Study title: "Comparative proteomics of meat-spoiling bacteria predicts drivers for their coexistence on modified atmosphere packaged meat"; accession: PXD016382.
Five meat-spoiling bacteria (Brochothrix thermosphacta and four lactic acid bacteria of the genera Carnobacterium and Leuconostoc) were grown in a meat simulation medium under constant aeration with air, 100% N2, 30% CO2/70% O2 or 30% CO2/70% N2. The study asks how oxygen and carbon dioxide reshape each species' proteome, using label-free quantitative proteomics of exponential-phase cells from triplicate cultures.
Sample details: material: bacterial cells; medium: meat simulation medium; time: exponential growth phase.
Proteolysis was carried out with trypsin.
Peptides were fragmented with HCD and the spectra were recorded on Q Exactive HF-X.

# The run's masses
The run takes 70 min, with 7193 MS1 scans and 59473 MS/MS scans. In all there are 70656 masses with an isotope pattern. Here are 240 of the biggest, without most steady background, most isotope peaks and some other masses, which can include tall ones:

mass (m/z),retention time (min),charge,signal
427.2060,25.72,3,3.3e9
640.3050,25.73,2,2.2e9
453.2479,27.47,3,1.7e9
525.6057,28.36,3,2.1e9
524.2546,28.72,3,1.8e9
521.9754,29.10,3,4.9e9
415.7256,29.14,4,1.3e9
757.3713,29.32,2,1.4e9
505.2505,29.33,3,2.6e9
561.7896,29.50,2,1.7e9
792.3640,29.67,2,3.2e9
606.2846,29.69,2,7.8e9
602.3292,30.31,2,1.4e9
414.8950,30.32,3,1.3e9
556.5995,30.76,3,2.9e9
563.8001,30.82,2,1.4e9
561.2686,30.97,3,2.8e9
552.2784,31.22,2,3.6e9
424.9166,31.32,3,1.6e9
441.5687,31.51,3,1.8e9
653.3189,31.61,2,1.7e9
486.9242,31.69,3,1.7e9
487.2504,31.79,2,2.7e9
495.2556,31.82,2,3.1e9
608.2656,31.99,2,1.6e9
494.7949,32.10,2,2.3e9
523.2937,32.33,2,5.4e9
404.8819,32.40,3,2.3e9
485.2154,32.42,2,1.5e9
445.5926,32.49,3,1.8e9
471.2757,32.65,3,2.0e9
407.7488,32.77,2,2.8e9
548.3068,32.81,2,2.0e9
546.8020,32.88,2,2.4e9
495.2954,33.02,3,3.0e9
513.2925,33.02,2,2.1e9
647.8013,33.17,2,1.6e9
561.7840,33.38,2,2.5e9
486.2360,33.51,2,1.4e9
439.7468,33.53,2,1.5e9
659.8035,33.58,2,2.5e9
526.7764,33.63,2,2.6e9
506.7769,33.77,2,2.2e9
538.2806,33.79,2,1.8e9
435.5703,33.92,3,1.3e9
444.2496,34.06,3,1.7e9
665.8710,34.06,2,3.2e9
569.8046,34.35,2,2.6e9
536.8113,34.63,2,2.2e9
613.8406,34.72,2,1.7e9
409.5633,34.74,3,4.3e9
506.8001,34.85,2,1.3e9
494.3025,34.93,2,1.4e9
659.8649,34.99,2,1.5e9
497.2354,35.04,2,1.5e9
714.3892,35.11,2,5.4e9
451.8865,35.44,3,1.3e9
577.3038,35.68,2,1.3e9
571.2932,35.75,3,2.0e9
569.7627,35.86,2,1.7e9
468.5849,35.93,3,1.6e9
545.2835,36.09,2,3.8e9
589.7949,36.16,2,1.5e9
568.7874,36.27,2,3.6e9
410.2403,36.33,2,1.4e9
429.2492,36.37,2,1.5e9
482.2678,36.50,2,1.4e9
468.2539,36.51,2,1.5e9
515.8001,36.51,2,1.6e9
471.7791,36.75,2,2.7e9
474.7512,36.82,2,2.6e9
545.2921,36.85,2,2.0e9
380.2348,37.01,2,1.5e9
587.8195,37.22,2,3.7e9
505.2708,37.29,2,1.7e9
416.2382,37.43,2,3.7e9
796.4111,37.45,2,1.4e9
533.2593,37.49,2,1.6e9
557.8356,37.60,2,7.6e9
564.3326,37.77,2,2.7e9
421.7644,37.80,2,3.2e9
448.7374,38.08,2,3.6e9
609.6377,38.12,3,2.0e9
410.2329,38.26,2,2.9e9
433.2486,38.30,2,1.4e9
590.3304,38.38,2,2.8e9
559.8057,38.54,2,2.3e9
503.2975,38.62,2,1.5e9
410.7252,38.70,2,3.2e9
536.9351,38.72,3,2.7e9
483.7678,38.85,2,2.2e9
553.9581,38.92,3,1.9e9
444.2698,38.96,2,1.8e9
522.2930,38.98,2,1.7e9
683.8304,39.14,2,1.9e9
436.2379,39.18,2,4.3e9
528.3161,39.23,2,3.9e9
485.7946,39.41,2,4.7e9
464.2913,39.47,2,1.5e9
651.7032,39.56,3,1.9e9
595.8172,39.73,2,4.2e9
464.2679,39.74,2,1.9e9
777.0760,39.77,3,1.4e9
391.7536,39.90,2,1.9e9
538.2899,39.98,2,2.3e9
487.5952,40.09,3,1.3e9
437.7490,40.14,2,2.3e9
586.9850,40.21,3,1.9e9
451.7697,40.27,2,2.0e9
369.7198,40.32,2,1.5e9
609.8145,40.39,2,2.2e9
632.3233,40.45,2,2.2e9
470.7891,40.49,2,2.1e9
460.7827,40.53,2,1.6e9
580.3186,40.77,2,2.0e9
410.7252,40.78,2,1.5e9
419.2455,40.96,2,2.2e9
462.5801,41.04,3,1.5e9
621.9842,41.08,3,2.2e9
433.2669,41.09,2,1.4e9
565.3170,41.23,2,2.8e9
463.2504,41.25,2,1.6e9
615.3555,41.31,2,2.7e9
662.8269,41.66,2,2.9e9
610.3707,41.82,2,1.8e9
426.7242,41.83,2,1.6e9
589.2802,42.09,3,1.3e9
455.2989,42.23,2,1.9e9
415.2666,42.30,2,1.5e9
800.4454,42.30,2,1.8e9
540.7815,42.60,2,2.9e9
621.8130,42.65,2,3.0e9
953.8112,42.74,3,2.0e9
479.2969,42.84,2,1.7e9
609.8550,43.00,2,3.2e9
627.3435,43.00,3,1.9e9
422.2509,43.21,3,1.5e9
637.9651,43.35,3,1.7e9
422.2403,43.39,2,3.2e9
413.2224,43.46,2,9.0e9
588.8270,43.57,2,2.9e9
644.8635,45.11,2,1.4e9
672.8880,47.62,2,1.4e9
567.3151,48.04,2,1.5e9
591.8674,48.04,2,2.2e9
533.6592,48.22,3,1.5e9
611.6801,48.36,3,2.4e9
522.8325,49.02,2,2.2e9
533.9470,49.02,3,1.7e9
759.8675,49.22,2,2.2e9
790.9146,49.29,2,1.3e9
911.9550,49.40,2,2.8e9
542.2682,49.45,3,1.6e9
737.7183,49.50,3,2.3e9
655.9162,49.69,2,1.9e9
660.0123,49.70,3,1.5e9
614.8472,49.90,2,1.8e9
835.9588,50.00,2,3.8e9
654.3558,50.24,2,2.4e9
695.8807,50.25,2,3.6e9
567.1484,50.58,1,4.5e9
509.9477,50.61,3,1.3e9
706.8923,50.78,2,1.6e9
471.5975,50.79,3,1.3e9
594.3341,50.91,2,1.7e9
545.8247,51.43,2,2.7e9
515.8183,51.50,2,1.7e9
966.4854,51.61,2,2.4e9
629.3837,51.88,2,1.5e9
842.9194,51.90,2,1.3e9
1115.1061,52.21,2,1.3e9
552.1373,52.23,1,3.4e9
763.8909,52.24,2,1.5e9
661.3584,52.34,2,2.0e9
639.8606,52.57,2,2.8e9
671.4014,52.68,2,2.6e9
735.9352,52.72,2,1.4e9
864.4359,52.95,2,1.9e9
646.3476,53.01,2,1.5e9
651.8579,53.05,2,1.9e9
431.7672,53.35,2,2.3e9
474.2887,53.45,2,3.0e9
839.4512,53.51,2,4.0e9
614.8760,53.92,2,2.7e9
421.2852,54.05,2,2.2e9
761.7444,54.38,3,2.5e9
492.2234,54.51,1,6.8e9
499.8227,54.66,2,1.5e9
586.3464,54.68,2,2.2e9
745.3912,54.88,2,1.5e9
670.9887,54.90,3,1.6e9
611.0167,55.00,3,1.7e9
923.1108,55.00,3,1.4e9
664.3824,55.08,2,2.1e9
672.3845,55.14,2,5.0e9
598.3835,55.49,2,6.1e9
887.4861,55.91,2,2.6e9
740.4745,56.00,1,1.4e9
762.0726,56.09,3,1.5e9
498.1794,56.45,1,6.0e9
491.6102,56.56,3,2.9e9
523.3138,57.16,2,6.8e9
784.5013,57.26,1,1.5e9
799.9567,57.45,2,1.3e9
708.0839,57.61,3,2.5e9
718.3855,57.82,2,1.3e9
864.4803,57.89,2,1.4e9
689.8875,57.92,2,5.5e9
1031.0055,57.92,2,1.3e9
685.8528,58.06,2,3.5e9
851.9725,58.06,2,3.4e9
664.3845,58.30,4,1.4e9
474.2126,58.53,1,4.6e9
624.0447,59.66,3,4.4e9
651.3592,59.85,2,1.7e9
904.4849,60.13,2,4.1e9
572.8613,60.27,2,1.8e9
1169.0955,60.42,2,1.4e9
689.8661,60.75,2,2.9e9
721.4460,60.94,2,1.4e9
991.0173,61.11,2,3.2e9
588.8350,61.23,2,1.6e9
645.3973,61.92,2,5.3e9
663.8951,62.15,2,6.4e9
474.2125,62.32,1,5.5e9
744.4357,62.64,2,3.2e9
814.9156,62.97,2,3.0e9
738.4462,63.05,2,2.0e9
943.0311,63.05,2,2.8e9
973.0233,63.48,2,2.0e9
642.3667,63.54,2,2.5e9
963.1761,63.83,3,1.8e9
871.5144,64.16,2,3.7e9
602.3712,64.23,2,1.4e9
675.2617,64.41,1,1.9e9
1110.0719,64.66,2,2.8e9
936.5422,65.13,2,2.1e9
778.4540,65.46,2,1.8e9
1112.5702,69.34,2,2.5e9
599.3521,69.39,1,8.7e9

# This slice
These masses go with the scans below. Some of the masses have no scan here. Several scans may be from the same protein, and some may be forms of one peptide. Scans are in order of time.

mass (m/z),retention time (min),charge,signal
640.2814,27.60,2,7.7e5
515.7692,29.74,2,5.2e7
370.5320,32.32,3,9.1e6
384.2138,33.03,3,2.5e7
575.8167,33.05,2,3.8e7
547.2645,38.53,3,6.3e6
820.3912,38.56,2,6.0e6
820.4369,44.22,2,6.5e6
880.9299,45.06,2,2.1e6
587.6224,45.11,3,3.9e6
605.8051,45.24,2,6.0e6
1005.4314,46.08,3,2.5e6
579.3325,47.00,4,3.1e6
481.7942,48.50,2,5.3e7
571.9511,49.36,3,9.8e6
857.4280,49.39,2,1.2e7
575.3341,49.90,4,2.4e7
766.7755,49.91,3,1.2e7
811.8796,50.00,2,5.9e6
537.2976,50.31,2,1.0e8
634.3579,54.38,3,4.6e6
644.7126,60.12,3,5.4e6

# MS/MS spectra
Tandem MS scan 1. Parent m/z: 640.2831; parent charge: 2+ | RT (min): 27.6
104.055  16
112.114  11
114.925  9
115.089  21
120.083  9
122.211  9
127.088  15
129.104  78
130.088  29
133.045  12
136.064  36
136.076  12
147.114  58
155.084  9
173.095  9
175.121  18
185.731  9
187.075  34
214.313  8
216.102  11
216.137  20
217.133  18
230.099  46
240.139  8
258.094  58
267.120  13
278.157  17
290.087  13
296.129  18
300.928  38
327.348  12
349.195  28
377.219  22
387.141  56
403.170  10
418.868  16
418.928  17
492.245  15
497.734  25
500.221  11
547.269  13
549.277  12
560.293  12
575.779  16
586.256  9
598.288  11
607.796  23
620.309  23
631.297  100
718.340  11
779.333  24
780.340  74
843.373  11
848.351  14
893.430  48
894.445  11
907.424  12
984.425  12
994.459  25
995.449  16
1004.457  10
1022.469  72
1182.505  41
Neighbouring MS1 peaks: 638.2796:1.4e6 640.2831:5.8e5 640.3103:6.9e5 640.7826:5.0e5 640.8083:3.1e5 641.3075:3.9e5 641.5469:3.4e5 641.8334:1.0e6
ID: PC[Carbamidomethyl]EIC[Carbamidomethyl]QDTTR [99%]
Matched peaks: 133.045 -> imm. C(cam), 175.121 -> y1+, 230.099 -> a2+, 258.094 -> b2+, 377.219 -> y3+, 387.141 -> b3+, 403.170 -> internal C[Carbamidomethyl]EI, 492.245 -> y4+, 500.221 -> b4+, 620.309 -> y5+, 780.340 -> y6+, 893.430 -> y7+, 1004.457 -> y8-H2O+, 1022.469 -> y8+, 1182.505 -> y9+

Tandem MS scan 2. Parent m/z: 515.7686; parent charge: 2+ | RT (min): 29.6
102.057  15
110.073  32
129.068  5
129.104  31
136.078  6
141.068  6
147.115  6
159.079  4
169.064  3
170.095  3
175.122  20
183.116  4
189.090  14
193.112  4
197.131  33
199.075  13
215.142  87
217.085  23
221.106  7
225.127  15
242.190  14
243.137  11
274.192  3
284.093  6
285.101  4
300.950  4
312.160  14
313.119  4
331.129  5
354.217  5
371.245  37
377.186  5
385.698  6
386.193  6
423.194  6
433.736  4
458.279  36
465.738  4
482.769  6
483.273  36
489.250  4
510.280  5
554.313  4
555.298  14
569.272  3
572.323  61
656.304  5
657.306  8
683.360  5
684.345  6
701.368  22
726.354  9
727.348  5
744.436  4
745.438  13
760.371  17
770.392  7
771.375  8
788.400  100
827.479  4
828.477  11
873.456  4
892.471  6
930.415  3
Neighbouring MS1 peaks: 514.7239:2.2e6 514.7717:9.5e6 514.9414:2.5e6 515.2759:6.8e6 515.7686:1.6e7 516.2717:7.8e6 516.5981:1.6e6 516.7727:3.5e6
ID: ELSENSPVR [99%]
Matched peaks: 102.057 -> a1+, 175.122 -> y1+, 189.090 -> internal SE-CO, 197.131 -> internal PV, 199.075 -> internal SE-H2O, 215.142 -> a2+, 217.085 -> internal SE, 225.127 -> b2-H2O+, 243.137 -> b2+, 274.192 -> y2+, 312.160 -> b3-H2O+, 313.119 -> internal SEN-H2O, 331.129 -> internal SEN, 354.217 -> y3-NH3+, 371.245 -> y3+, 385.698 -> y7-H2O++, 386.193 -> y7-NH3++, 458.279 -> y4+, 554.313 -> y5-H2O+, 555.298 -> y5-NH3+, 572.323 -> y5+, 683.360 -> y6-H2O+, 684.345 -> y6-NH3+, 701.368 -> y6+, 770.392 -> y7-H2O+, 771.375 -> y7-NH3+, 788.400 -> y7+

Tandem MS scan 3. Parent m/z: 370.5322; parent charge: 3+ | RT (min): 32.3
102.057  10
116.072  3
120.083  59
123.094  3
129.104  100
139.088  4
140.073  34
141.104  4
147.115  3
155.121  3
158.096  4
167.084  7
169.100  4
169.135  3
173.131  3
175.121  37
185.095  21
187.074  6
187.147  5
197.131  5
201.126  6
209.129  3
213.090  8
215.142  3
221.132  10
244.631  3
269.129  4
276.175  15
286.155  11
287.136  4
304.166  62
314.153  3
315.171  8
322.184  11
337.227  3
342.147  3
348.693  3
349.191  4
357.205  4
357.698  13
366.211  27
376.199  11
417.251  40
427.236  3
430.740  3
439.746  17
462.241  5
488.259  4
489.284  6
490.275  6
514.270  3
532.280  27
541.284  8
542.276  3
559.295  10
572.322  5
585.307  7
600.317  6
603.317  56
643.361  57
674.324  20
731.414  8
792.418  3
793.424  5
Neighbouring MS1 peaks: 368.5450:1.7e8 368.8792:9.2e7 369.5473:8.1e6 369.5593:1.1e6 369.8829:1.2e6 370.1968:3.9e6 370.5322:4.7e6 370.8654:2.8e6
ID: ETFKADIER picked at isotope +1 [99%]
Matched peaks: 102.057 -> a1+, 120.083 -> imm. F, 158.096 -> y1-NH3+, 175.121 -> y1+, 187.074 -> internal AD, 209.129 -> y3++, 213.090 -> b2-H2O+, 244.631 -> b4-H2O++, 276.175 -> internal FK, 286.155 -> y2-H2O+, 287.136 -> y2-NH3+, 304.166 -> y2+, 315.171 -> internal KAD, 357.205 -> y6-H2O++, 357.698 -> y6-NH3++, 366.211 -> y6++, 417.251 -> y3+, 430.740 -> y7-H2O++, 439.746 -> y7++, 462.241 -> internal FKAD, 488.259 -> b4-H2O+, 490.275 -> y8++, 514.270 -> y4-H2O+, 532.280 -> y4+, 559.295 -> b5-H2O+, 585.307 -> y5-H2O+, 603.317 -> y5+, 674.324 -> b6-H2O+, 731.414 -> y6+

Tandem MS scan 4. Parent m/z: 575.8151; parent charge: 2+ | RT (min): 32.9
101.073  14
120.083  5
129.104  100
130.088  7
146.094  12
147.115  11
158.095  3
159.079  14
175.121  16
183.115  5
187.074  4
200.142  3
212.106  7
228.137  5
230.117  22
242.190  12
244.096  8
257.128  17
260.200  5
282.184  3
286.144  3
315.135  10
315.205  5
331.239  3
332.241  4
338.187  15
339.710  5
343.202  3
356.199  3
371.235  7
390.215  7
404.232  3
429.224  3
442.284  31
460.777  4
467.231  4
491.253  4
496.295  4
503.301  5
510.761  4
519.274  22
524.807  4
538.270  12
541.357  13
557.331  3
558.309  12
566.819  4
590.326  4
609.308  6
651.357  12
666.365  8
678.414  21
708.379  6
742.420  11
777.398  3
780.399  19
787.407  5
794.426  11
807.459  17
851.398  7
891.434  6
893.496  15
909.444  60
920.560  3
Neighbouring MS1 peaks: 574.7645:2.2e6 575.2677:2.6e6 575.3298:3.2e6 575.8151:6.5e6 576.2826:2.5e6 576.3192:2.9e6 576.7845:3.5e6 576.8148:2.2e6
ID: LKEELAEYR [99%]
Matched peaks: 158.095 -> y1-NH3+, 175.121 -> y1+, 242.190 -> b2+, 338.187 -> y2+, 371.235 -> b3+, 467.231 -> y3+, 510.761 -> y8-NH3++, 519.274 -> y8++, 538.270 -> y4+, 651.357 -> y5+, 780.399 -> y6+, 891.434 -> y7-H2O+, 909.444 -> y7+

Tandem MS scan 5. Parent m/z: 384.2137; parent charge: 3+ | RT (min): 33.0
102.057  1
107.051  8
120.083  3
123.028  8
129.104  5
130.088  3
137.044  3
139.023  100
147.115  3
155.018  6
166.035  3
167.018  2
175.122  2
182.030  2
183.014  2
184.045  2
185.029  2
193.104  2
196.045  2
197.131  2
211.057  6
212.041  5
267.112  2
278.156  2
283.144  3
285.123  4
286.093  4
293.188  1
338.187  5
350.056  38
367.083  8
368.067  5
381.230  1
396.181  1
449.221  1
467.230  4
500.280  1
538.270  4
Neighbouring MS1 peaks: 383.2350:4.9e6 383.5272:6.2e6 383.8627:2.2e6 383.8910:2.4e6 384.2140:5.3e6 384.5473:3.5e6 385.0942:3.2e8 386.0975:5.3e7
The same neutral mass as scan 4, in a different charge state and at about the same time. Recurring here: that scan's y1+, y2+, y3+ and y4+.
ID: LKEELAEYR [90%]
Matched peaks: 102.057 -> imm. E, 175.122 -> y1+, 338.187 -> y2+, 449.221 -> y3-H2O+, 467.230 -> y3+, 500.280 -> b4+, 538.270 -> y4+

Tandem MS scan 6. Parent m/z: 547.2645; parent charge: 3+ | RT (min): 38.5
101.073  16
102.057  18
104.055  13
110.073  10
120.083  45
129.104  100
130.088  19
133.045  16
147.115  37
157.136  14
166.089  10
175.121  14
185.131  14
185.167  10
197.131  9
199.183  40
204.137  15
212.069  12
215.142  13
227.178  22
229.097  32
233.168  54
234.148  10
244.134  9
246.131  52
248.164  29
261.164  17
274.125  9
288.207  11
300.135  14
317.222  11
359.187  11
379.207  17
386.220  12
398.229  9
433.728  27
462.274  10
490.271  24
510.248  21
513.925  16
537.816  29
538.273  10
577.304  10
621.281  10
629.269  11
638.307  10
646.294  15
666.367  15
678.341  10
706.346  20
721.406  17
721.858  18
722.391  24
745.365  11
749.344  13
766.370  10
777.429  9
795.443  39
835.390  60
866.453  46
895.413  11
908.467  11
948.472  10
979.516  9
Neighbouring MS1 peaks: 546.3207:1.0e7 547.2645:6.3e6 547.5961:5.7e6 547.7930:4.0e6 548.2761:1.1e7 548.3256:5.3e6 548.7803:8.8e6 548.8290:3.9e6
ID: C[Carbamidomethyl]LDKEVEQQMMTK [99%]
Matched peaks: 101.073 -> imm. Q, 102.057 -> imm. E, 104.055 -> imm. M, 129.104 -> y1-H2O+, 130.088 -> y1-NH3+, 133.045 -> a1+, 147.115 -> y1+, 246.131 -> a2+, 248.164 -> y2+, 274.125 -> b2+, 379.207 -> y3+, 510.248 -> y4+, 621.281 -> y5-NH3+, 629.269 -> b5-NH3+, 638.307 -> y5+, 646.294 -> b5+, 745.365 -> b6+, 749.344 -> y6-NH3+, 766.370 -> y6+, 895.413 -> y7+

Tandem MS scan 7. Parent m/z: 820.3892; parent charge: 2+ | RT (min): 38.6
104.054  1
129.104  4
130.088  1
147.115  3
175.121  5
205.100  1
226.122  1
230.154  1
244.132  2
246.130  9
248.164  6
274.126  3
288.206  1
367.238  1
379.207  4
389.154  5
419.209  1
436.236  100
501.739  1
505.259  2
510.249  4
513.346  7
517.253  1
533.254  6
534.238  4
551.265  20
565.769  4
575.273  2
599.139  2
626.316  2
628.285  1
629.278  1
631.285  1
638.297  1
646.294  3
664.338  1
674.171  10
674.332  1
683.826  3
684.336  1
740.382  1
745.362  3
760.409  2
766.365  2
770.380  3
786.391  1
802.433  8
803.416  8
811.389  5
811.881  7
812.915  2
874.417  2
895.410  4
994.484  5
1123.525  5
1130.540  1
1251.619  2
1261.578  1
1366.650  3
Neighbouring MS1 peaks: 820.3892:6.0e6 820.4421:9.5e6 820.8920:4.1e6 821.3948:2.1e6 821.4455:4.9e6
Same neutral mass as scan 6, at another charge and at about the same time. The peaks in common include scan 6's b5+, b6+, y1+, y2+, y3+, y4+, y6+ and y7+.
ID: C[Carbamidomethyl]LDKEVEQQMMTK [99%]
Matched peaks: 104.054 -> imm. M, 129.104 -> y1-H2O+, 130.088 -> y1-NH3+, 147.115 -> y1+, 230.154 -> y2-H2O+, 246.130 -> a2+, 248.164 -> y2+, 274.126 -> b2+, 379.207 -> y3+, 389.154 -> b3+, 501.739 -> b8++, 510.249 -> y4+, 517.253 -> b4+, 565.769 -> b9++, 626.316 -> y10++, 628.285 -> b5-H2O+, 631.285 -> b10++, 646.294 -> b5+, 683.826 -> y11++, 740.382 -> y12++, 745.362 -> b6+, 766.365 -> y6+, 811.389 -> parent-H2O++, 811.881 -> parent-NH3++, 874.417 -> b7+, 895.410 -> y7+, 994.484 -> y8+, 1123.525 -> y9+, 1130.540 -> b9+, 1251.619 -> y10+, 1261.578 -> b10+, 1366.650 -> y11+

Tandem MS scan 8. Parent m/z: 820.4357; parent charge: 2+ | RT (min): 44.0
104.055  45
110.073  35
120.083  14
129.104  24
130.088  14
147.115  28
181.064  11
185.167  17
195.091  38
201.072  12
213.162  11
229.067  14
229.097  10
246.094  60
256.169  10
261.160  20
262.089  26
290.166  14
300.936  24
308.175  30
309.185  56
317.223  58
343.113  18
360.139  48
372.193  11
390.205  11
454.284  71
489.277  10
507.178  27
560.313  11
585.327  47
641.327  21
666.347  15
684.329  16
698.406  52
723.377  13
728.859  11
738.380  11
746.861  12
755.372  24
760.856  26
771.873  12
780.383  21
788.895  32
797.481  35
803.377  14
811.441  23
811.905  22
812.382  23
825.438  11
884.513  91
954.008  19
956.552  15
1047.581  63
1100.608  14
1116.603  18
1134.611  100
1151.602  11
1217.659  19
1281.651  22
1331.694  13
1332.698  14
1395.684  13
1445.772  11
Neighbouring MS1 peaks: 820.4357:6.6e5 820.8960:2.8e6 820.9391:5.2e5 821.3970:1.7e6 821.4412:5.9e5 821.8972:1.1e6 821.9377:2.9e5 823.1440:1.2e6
ID: HGLTMGSPVSLAVENK [99%]
Matched peaks: 104.055 -> imm. M, 110.073 -> imm. H, 129.104 -> y1-H2O+, 130.088 -> y1-NH3+, 147.115 -> y1+, 195.091 -> b2+, 261.160 -> y2+, 290.166 -> b3-H2O+, 308.175 -> b3+, 372.193 -> y3-H2O+, 390.205 -> y3+, 489.277 -> y4+, 560.313 -> y5+, 684.329 -> b7+, 738.380 -> b15-H2O++, 811.441 -> parent-H2O++, 956.552 -> y9+, 1100.608 -> y11+, 1151.602 -> b12+, 1332.698 -> y13+, 1445.772 -> y14+
Likely co-fragmented peptide: MNNM[Oxidation]SYSVLMHGLK, 2+, precursor 820.89. Ions: 246.094 -> b2+, 317.223 -> y3+, 360.139 -> b3+, 454.284 -> y4+, 507.178 -> b4+, 585.327 -> y5+, 698.406 -> y6+, 797.481 -> y7+, 884.513 -> y8+, 1047.581 -> y9+, 1134.611 -> y10+, 1281.651 -> y11+, 1395.684 -> y12+

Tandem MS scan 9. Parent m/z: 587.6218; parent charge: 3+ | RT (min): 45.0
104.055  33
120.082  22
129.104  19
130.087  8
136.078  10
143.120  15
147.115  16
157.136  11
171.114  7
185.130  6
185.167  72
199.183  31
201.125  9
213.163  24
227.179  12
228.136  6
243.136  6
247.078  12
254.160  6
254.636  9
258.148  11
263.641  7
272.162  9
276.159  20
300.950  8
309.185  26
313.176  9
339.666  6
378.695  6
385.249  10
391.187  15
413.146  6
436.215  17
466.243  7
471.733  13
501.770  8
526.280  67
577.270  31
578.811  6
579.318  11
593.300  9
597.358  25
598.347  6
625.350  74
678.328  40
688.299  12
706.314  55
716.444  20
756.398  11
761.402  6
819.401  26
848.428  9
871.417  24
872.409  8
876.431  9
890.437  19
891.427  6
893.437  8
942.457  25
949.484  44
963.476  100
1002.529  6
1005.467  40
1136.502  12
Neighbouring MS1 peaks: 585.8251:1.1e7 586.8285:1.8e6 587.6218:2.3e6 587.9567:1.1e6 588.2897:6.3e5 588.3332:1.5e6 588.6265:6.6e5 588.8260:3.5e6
ID: RPGSQVMDAIEWDEK [99%]
Matched peaks: 104.055 -> imm. M, 129.104 -> y1-H2O+, 130.087 -> y1-NH3+, 147.115 -> y1+, 157.136 -> internal AI-CO, 185.130 -> internal AI, 228.136 -> internal QV, 243.136 -> internal IE, 247.078 -> internal MD, 254.636 -> b5-H2O++, 258.148 -> y2-H2O+, 263.641 -> b5++, 276.159 -> y2+, 313.176 -> b6++, 391.187 -> y3+, 436.215 -> b8++, 471.733 -> b9++, 526.280 -> b5+, 577.270 -> y4+, 597.358 -> a6+, 625.350 -> b6+, 688.299 -> y5-H2O+, 706.314 -> y5+, 756.398 -> b7+, 819.401 -> y6+, 871.417 -> b8+, 890.437 -> y7+, 942.457 -> b9+, 1005.467 -> y8+, 1136.502 -> y9+

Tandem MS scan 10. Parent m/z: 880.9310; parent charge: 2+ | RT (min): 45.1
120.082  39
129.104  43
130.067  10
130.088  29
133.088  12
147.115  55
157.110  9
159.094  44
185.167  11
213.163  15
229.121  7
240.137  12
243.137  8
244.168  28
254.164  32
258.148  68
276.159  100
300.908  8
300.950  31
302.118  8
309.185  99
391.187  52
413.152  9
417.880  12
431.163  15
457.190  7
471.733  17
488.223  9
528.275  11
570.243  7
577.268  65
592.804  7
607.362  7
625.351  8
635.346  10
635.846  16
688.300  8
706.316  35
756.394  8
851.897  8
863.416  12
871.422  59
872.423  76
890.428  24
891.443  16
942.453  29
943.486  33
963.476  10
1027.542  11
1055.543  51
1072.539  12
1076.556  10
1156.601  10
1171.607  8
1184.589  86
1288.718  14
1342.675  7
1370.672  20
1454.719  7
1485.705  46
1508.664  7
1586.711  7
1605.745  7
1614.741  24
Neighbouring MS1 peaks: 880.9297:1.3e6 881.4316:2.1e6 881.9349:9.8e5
The same neutral mass as scan 9, in a different charge state and at about the same time. Recurring here: scan 9's b9+, b9++, y1+, y2+, y3+, y4+, y5+ and y7+.
ID: RPGSQVMDAIEWDEK [99%]
Matched peaks: 129.104 -> y1-H2O+, 130.088 -> y1-NH3+, 147.115 -> y1+, 159.094 -> imm. W, 243.137 -> internal IE, 254.164 -> b2+, 258.148 -> y2-H2O+, 276.159 -> y2+, 302.118 -> internal WD, 391.187 -> y3+, 413.152 -> internal EWD-H2O, 431.163 -> internal EWD, 471.733 -> b9++, 528.275 -> b10++, 577.268 -> y4+, 592.804 -> b11++, 625.351 -> b6+, 688.300 -> y5-H2O+, 706.316 -> y5+, 756.394 -> b7+, 871.422 -> b8+, 872.423 -> y7-H2O+, 890.428 -> y7+, 942.453 -> b9+, 1027.542 -> a10+, 1055.543 -> b10+, 1184.589 -> b11+, 1342.675 -> a12+, 1370.672 -> b12+, 1485.705 -> b13+, 1614.741 -> b14+

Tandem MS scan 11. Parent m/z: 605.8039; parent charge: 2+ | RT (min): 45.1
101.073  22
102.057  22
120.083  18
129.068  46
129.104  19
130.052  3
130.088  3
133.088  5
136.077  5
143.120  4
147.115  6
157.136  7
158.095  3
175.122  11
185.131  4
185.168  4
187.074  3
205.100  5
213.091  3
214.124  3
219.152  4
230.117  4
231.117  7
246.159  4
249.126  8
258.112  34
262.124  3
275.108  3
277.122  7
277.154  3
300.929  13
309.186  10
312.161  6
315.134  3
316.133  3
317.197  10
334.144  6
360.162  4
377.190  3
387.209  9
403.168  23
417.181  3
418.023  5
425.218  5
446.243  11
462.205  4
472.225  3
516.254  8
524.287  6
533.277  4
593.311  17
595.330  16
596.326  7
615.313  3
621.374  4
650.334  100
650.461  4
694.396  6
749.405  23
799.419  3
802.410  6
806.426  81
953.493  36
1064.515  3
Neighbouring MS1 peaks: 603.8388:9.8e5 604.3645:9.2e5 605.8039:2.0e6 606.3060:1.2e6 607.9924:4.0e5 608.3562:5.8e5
ID: GAEFGVGFEAAR [99%]
Matched peaks: 101.073 -> a2+, 102.057 -> imm. E, 120.083 -> imm. F, 129.068 -> b2+, 158.095 -> y1-NH3+, 175.122 -> y1+, 205.100 -> internal FG, 214.124 -> internal GVG, 230.117 -> a3+, 246.159 -> y2+, 249.126 -> internal EF-CO, 258.112 -> b3+, 277.122 -> internal EF, 316.133 -> internal EFG-H2O, 317.197 -> y3+, 334.144 -> internal EFG, 446.243 -> y4+, 462.205 -> b5+, 593.311 -> y5+, 650.334 -> y6+, 749.405 -> y7+, 806.426 -> y8+, 953.493 -> y9+

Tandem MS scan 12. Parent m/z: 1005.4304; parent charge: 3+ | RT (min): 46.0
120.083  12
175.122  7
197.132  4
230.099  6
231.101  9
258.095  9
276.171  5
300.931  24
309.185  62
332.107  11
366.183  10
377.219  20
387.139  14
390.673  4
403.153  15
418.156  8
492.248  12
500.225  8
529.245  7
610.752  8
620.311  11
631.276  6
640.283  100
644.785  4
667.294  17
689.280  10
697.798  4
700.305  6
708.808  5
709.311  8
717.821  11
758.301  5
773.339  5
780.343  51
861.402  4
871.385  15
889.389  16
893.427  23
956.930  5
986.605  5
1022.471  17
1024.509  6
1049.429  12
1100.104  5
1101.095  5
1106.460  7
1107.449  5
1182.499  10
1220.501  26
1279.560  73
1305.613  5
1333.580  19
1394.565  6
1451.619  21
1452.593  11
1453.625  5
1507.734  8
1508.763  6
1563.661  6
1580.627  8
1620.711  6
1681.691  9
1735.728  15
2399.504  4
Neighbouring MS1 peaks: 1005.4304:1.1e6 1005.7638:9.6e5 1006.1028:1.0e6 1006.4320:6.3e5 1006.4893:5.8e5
Against scan 1, the neutral mass is about 1734.72 Da heavier. The peaks in common include scan 1's y1+, y3+, y4+, y5+, y6+, y7+, y8+ and y9+.
ID: DLHYC[Carbamidomethyl]SIC[Carbamidomethyl]GNITEGDPC[Carbamidomethyl]EIC[Carbamidomethyl]QDTTR [99%]
Matched peaks: 175.122 -> y1+, 230.099 -> internal PC[Carbamidomethyl]-CO, 231.101 -> internal TE, 258.095 -> internal PC[Carbamidomethyl], 276.171 -> y2+, 332.107 -> internal C[Carbamidomethyl]GN, 366.183 -> b3+, 377.219 -> y3+, 387.139 -> internal PC[Carbamidomethyl]E, 390.673 -> y6++, 403.153 -> internal TEGD, 492.248 -> y4+, 500.225 -> internal PC[Carbamidomethyl]EI, 529.245 -> b4+, 610.752 -> b10++, 620.311 -> y5+, 631.276 -> y10-H2O++, 640.283 -> y10++, 667.294 -> b11++, 689.280 -> b5+, 697.798 -> y11++, 708.808 -> b12-H2O++, 709.311 -> b12-NH3++, 717.821 -> b12++, 758.301 -> b6-H2O+, 773.339 -> b13-H2O++, 780.343 -> y6+, 861.402 -> a7+, 871.385 -> b7-H2O+, 889.389 -> b7+, 893.427 -> y7+, 1022.471 -> y8+, 1049.429 -> b8+, 1106.460 -> b9+, 1182.499 -> y9+, 1220.501 -> b10+, 1279.560 -> y10+, 1333.580 -> b11+, 1451.619 -> y12+, 1563.661 -> b13+, 1620.711 -> b14+, 1681.691 -> y14+, 1735.728 -> b15+

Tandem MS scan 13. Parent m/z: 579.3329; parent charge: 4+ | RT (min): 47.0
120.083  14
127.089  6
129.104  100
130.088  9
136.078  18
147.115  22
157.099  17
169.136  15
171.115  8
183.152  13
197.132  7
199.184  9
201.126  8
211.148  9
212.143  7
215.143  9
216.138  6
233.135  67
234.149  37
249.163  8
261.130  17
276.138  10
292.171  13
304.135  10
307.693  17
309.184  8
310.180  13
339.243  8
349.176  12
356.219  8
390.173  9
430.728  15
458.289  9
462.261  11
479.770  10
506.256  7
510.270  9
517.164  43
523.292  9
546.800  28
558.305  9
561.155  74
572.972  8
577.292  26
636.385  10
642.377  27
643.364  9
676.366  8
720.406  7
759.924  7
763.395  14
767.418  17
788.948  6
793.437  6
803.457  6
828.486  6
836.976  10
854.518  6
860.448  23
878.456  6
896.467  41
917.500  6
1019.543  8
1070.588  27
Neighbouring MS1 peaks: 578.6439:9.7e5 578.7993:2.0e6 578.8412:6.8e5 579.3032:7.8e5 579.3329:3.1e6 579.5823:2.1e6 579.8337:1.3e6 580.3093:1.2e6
ID: GVM[Oxidation]KPIPTLYKPLPSVDIDSK [99%]
Matched peaks: 129.104 -> a2+, 130.088 -> y1-NH3+, 136.078 -> imm. Y, 147.115 -> y1+, 157.099 -> b2+, 216.138 -> y2-H2O+, 234.149 -> y2+, 276.138 -> a3+, 304.135 -> b3+, 339.243 -> internal KPI, 349.176 -> y3+, 430.728 -> y8++, 462.261 -> y4+, 577.292 -> y5+, 642.377 -> b6+, 676.366 -> y6+, 763.395 -> y7+, 836.976 -> y15++, 860.448 -> y8+, 1070.588 -> y10+
Likely co-fragmented peptide: M[Oxidation]IEMLNVYK, 2+, precursor 578.80. Ions: 261.130 -> b2+, 310.180 -> y2+, 390.173 -> b3+, 523.292 -> y4+, 636.385 -> y5+, 767.418 -> y6+, 896.467 -> y7+

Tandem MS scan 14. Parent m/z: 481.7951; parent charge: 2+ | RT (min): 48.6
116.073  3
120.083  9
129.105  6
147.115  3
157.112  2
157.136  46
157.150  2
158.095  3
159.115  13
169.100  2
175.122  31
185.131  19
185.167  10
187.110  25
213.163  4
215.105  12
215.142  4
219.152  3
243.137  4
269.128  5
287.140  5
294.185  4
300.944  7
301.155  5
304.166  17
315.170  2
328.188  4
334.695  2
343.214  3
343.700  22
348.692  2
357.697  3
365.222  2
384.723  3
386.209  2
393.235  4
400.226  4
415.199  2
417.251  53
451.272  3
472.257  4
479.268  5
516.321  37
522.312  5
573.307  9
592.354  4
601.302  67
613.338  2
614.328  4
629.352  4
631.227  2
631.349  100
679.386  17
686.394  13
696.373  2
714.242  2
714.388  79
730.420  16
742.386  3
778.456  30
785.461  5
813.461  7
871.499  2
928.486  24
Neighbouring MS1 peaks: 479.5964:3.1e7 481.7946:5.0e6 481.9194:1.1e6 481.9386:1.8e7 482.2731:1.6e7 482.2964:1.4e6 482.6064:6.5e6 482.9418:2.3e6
ID: AIVSINAFK [99%]
Matched peaks: 120.083 -> imm. F, 129.105 -> y1-H2O+, 147.115 -> y1+, 157.136 -> a2+, 185.131 -> b2+, 294.185 -> y2+, 365.222 -> y3+, 479.268 -> y4+, 592.354 -> y5+, 679.386 -> y6+, 778.456 -> y7+
Likely co-fragmented peptide: SVREELVDVIER, 3+, precursor 481.94. Ions: 175.122 -> y1+, 187.110 -> b2+, 304.166 -> y2+, 343.214 -> b3+, 417.251 -> y3+, 472.257 -> b4+, 516.321 -> y4+, 601.302 -> b5+, 631.349 -> y5+, 714.388 -> b6+, 730.420 -> y6+, 813.461 -> b7+, 928.486 -> b8+

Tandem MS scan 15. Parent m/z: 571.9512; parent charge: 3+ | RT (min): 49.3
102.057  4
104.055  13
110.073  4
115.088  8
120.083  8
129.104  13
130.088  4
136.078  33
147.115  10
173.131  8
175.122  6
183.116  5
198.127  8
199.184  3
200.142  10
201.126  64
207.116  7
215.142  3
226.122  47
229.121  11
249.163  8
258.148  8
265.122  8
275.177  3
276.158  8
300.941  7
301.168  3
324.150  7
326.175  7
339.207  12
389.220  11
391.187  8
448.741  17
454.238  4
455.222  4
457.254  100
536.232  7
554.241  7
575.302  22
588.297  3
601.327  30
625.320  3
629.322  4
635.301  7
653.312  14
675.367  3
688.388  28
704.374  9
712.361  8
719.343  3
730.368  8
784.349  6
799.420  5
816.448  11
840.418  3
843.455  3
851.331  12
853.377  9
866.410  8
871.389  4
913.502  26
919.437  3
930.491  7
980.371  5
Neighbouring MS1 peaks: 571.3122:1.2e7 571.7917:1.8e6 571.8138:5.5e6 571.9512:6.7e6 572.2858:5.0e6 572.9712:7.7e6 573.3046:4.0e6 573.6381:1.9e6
ID: HWETVMSIEPIDEK [99%]
Matched peaks: 102.057 -> imm. E, 104.055 -> imm. M, 110.073 -> imm. H, 129.104 -> y1-H2O+, 130.088 -> y1-NH3+, 147.115 -> y1+, 258.148 -> y2-H2O+, 276.158 -> y2+, 301.168 -> y5++, 324.150 -> b2+, 391.187 -> y3+, 455.222 -> internal EPID, 536.232 -> b4-H2O+, 554.241 -> b4+, 601.327 -> y5+, 625.320 -> a5+, 635.301 -> b5-H2O+, 653.312 -> b5+, 712.361 -> y6-H2O+, 730.368 -> y6+, 784.349 -> b6+, 843.455 -> y7+, 853.377 -> b7-H2O+, 871.389 -> b7+, 930.491 -> y8+
Likely co-fragmented peptide: DLPQIWNQK, 2+, precursor 571.31. Ions: 229.121 -> b2+, 275.177 -> y2+, 326.175 -> b3+, 389.220 -> y3+, 454.238 -> b4+, 575.302 -> y4+, 688.388 -> y5+, 816.448 -> y6+, 913.502 -> y7+

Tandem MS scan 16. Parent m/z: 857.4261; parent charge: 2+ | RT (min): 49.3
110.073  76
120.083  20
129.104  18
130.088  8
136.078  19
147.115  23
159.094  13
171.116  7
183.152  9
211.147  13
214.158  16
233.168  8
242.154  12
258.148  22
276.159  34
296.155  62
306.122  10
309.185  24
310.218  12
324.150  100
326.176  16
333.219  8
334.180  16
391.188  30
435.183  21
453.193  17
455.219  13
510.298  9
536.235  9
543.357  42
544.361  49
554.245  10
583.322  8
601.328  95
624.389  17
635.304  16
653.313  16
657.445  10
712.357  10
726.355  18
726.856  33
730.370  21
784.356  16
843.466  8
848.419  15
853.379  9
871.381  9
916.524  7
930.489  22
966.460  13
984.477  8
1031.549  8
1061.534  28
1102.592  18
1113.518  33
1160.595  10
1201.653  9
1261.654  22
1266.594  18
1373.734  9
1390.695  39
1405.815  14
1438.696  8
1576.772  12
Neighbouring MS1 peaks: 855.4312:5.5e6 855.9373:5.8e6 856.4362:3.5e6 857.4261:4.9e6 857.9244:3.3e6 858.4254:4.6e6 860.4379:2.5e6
The same neutral mass as scan 15, at another charge and at about the same time. Shared peaks include that scan's b6+, b7+, y1+, y2+, y3+, y5+, y6+ and y8+.
ID: HWETVMSIEPIDEK [99%]
Matched peaks: 110.073 -> imm. H, 129.104 -> y1-H2O+, 130.088 -> y1-NH3+, 147.115 -> y1+, 159.094 -> imm. W, 183.152 -> internal PI-CO, 211.147 -> internal PI, 258.148 -> y2-H2O+, 276.159 -> y2+, 296.155 -> a2+, 324.150 -> b2+, 326.176 -> internal PID, 391.188 -> y3+, 435.183 -> b3-H2O+, 453.193 -> b3+, 455.219 -> internal EPID, 536.235 -> b4-H2O+, 554.245 -> b4+, 583.322 -> y5-H2O+, 601.328 -> y5+, 635.304 -> b5-H2O+, 653.313 -> b5+, 712.357 -> y6-H2O+, 730.370 -> y6+, 784.356 -> b6+, 848.419 -> parent-H2O++, 853.379 -> b7-H2O+, 871.381 -> b7+, 930.489 -> y8+, 966.460 -> b8-H2O+, 984.477 -> b8+, 1061.534 -> y9+, 1113.518 -> b9+, 1160.595 -> y10+, 1261.654 -> y11+, 1390.695 -> y12+, 1438.696 -> b12+, 1576.772 -> y13+
Likely co-fragmented peptide: QIVTAVADGGIAATVAEK, 2+, precursor 857.48. Ions: 242.154 -> b2+, 916.524 -> y10+, 1031.549 -> y11+, 1102.592 -> y12+, 1201.653 -> y13+

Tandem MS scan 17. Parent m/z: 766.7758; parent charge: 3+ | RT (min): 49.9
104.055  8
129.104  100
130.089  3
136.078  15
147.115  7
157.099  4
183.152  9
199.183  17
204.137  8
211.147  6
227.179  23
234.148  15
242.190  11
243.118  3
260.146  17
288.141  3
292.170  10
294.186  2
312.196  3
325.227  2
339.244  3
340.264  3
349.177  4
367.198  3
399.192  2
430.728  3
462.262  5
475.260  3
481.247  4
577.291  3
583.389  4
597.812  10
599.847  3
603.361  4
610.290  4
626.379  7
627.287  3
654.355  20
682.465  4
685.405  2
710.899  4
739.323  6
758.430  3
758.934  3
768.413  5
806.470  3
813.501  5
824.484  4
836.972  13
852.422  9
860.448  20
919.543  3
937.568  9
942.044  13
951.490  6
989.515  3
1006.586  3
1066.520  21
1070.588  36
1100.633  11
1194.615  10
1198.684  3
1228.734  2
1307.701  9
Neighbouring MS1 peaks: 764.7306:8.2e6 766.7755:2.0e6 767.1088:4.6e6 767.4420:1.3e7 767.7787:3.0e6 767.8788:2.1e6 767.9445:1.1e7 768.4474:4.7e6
Compared with scan 13, the neutral mass is about 16.00 Da lighter. Recurring here: scan 13's y2+, y3+, y4+, y5+, y8+, y8++, y10+ and y15++. Moved by the same mass: scan 13's b3+ to 288.141, b6+ to 626.379.
ID: GVMKPIPTLYKPLPSVDIDSK [99%]
Matched peaks: 104.055 -> imm. M, 129.104 -> a2+, 130.089 -> y1-NH3+, 136.078 -> imm. Y, 147.115 -> y1+, 157.099 -> b2+, 183.152 -> internal PI-CO, 211.147 -> internal PI, 234.148 -> y2+, 260.146 -> a3+, 288.141 -> b3+, 292.170 -> internal YK, 294.186 -> internal IPT-H2O, 312.196 -> internal IPT, 339.244 -> internal KPI, 349.177 -> y3+, 399.192 -> internal PSVD, 430.728 -> y8++, 462.262 -> y4+, 475.260 -> internal PTLY, 577.291 -> y5+, 599.847 -> y11++, 603.361 -> internal PTLYK, 626.379 -> b6+, 685.405 -> internal PIPTLY, 806.470 -> b8-H2O+, 824.484 -> b8+, 836.972 -> y15++, 860.448 -> y8+, 937.568 -> b9+, 942.044 -> y17++, 1070.588 -> y10+, 1100.633 -> b10+, 1198.684 -> y11+, 1228.734 -> b11+

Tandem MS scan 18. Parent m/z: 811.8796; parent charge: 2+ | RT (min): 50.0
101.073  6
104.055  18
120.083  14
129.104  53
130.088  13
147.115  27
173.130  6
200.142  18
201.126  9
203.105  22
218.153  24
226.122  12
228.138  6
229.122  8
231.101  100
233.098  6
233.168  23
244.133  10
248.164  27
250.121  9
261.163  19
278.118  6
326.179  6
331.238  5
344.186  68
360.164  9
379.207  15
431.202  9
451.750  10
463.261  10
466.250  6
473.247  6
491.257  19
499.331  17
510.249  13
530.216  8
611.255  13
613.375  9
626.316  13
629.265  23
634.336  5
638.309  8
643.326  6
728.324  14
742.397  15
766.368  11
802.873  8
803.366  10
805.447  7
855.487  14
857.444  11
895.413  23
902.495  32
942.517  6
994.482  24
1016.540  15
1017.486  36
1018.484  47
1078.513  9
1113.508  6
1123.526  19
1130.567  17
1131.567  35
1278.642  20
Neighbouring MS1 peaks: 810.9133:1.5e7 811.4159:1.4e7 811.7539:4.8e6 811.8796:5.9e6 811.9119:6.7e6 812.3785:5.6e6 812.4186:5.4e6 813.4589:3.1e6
Relative to scan 7, this peptide measures about 17.02 Da lighter. Recurring here: scan 7's y2+, y3+, y4+, y6+, y7+, y8+, y9+ and y10++. Shifted by that mass: scan 7's b5+ to 629.265, b9+ to 1113.508.
ID: C[Pyro-carbamidomethyl]LDKEVEQQMMTK [70%]; or something unlisted [30%]
Matched peaks: 101.073 -> imm. Q, 104.055 -> imm. M, 129.104 -> y1-H2O+, 130.088 -> y1-NH3+, 147.115 -> y1+, 248.164 -> y2+, 379.207 -> y3+, 510.249 -> y4+, 611.255 -> b5-H2O+, 626.316 -> y10++, 629.265 -> b5+, 638.309 -> y5+, 766.368 -> y6+, 802.873 -> parent-H2O++, 803.366 -> parent-NH3++, 895.413 -> y7+, 994.482 -> y8+, 1113.508 -> b9+, 1123.526 -> y9+

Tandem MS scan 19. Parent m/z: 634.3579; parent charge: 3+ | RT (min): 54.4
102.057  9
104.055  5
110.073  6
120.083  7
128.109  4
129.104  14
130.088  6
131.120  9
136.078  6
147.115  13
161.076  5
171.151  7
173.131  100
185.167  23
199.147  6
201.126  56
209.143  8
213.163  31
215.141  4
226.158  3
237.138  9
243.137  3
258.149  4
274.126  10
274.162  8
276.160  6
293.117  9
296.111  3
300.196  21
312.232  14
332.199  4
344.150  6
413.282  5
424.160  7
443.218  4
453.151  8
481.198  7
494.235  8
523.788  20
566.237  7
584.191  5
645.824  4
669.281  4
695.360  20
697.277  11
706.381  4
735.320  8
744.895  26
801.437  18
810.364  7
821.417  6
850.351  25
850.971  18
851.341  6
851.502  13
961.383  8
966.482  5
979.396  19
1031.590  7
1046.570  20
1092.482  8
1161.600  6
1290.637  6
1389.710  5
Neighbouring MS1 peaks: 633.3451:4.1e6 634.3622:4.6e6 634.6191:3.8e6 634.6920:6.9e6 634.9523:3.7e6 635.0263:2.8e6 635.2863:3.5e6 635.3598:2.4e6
ID: SIVLVVEDPKDVISMEK [99%]
Matched peaks: 102.057 -> imm. E, 104.055 -> imm. M, 129.104 -> y1-H2O+, 130.088 -> y1-NH3+, 147.115 -> y1+, 171.151 -> internal VV-CO, 173.131 -> a2+, 185.167 -> internal IV-CO, 199.147 -> internal VV, 201.126 -> b2+, 213.163 -> internal IV, 226.158 -> internal PK, 258.149 -> y2-H2O+, 276.160 -> y2+, 300.196 -> b3+, 312.232 -> internal VLV, 344.150 -> internal VED, 413.282 -> b4+, 443.218 -> internal VVED, 494.235 -> y4+, 523.788 -> y9++, 645.824 -> y11++, 695.360 -> y12++, 744.895 -> y13++, 801.437 -> y14++, 821.417 -> y7+, 850.971 -> y15++, 1046.570 -> y9+, 1161.600 -> y10+, 1290.637 -> y11+, 1389.710 -> y12+

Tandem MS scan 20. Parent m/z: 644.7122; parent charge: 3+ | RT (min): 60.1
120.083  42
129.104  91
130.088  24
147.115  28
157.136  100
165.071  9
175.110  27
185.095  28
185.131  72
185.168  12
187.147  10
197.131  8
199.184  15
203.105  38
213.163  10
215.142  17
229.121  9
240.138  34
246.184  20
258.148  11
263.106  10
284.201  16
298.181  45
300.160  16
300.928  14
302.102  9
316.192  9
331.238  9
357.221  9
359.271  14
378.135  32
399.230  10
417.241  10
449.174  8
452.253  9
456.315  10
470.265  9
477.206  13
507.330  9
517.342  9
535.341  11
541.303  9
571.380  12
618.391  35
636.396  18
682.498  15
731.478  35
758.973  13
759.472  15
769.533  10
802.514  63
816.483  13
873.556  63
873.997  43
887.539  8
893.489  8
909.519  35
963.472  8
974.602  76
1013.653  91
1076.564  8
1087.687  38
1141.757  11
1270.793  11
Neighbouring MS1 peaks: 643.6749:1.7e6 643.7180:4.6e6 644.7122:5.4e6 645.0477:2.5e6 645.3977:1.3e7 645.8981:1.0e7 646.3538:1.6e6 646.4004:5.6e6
ID: LADDFVEKPFSPLLLVK picked at isotope +1 [99%]
Matched peaks: 120.083 -> imm. F, 129.104 -> y1-H2O+, 130.088 -> y1-NH3+, 147.115 -> y1+, 157.136 -> a2+, 185.131 -> b2+, 246.184 -> y2+, 298.181 -> internal SPL, 300.160 -> b3+, 302.102 -> internal ADD, 357.221 -> internal VEK, 359.271 -> y3+, 378.135 -> internal DDF, 449.174 -> internal ADDF, 477.206 -> internal DDFV, 507.330 -> y9++, 571.380 -> y10++, 682.498 -> y6+, 758.973 -> y13++, 759.472 -> y13++ isotope, 769.533 -> y7+, 816.483 -> y14++, 873.997 -> y15++, 909.519 -> y16++, 1013.653 -> y9+, 1141.757 -> y10+, 1270.793 -> y11+

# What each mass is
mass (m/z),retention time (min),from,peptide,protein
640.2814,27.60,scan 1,PC[Carbamidomethyl]EIC[Carbamidomethyl]QDTTR,recR
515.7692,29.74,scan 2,ELSENSPVR,aroC
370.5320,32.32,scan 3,ETFKADIER picked at isotope +1,aroC
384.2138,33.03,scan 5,LKEELAEYR,aroC
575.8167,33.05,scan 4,LKEELAEYR,aroC
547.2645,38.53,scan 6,C[Carbamidomethyl]LDKEVEQQMMTK,aroC
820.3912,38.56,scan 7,C[Carbamidomethyl]LDKEVEQQMMTK,aroC
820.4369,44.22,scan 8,HGLTMGSPVSLAVENK,aroC
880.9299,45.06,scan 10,RPGSQVMDAIEWDEK,aroC
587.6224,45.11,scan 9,RPGSQVMDAIEWDEK,aroC
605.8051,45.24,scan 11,GAEFGVGFEAAR,aroC
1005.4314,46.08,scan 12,DLHYC[Carbamidomethyl]SIC[Carbamidomethyl]GNITEGDPC[Carbamidomethyl]EIC[Carbamidomethyl]QDTTR,recR
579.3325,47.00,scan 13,GVM[Oxidation]KPIPTLYKPLPSVDIDSK,aroC
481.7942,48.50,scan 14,AIVSINAFK,aroC
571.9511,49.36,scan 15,HWETVMSIEPIDEK,aroC
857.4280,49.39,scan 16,HWETVMSIEPIDEK,aroC
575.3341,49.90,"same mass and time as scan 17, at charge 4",GVMKPIPTLYKPLPSVDIDSK,aroC
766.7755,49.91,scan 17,GVMKPIPTLYKPLPSVDIDSK,aroC
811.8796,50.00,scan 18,C[Pyro-carbamidomethyl]LDKEVEQQMMTK (uncertain),"aroC, if the peptide is right"
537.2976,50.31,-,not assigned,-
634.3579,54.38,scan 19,SIVLVVEDPKDVISMEK,recR
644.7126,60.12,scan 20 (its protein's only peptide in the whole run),LADDFVEKPFSPLLLVK picked at isotope +1,DNA-binding response regulator (A0A7Z8G661) (rests on one peptide)

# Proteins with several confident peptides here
- Scans 1, 12 and 19: 3 peptides of Recombination protein RecR (recR, A0A4R9CJ58). These scans cover residues 53-77 and 80-96 of its 198 residues.
- Scans 2, 3, 4, 5, 6, 7, 8, 9, 10, 11, 13, 14, 15, 16 and 17: 10 peptides of Chorismate synthase (aroC, A0A2R8A3T9). These scans cover residues 64-79, 83-96, 182-203, 246-281, 308-337 and 374-382 of its 388 residues. Scan 18 may belong here too.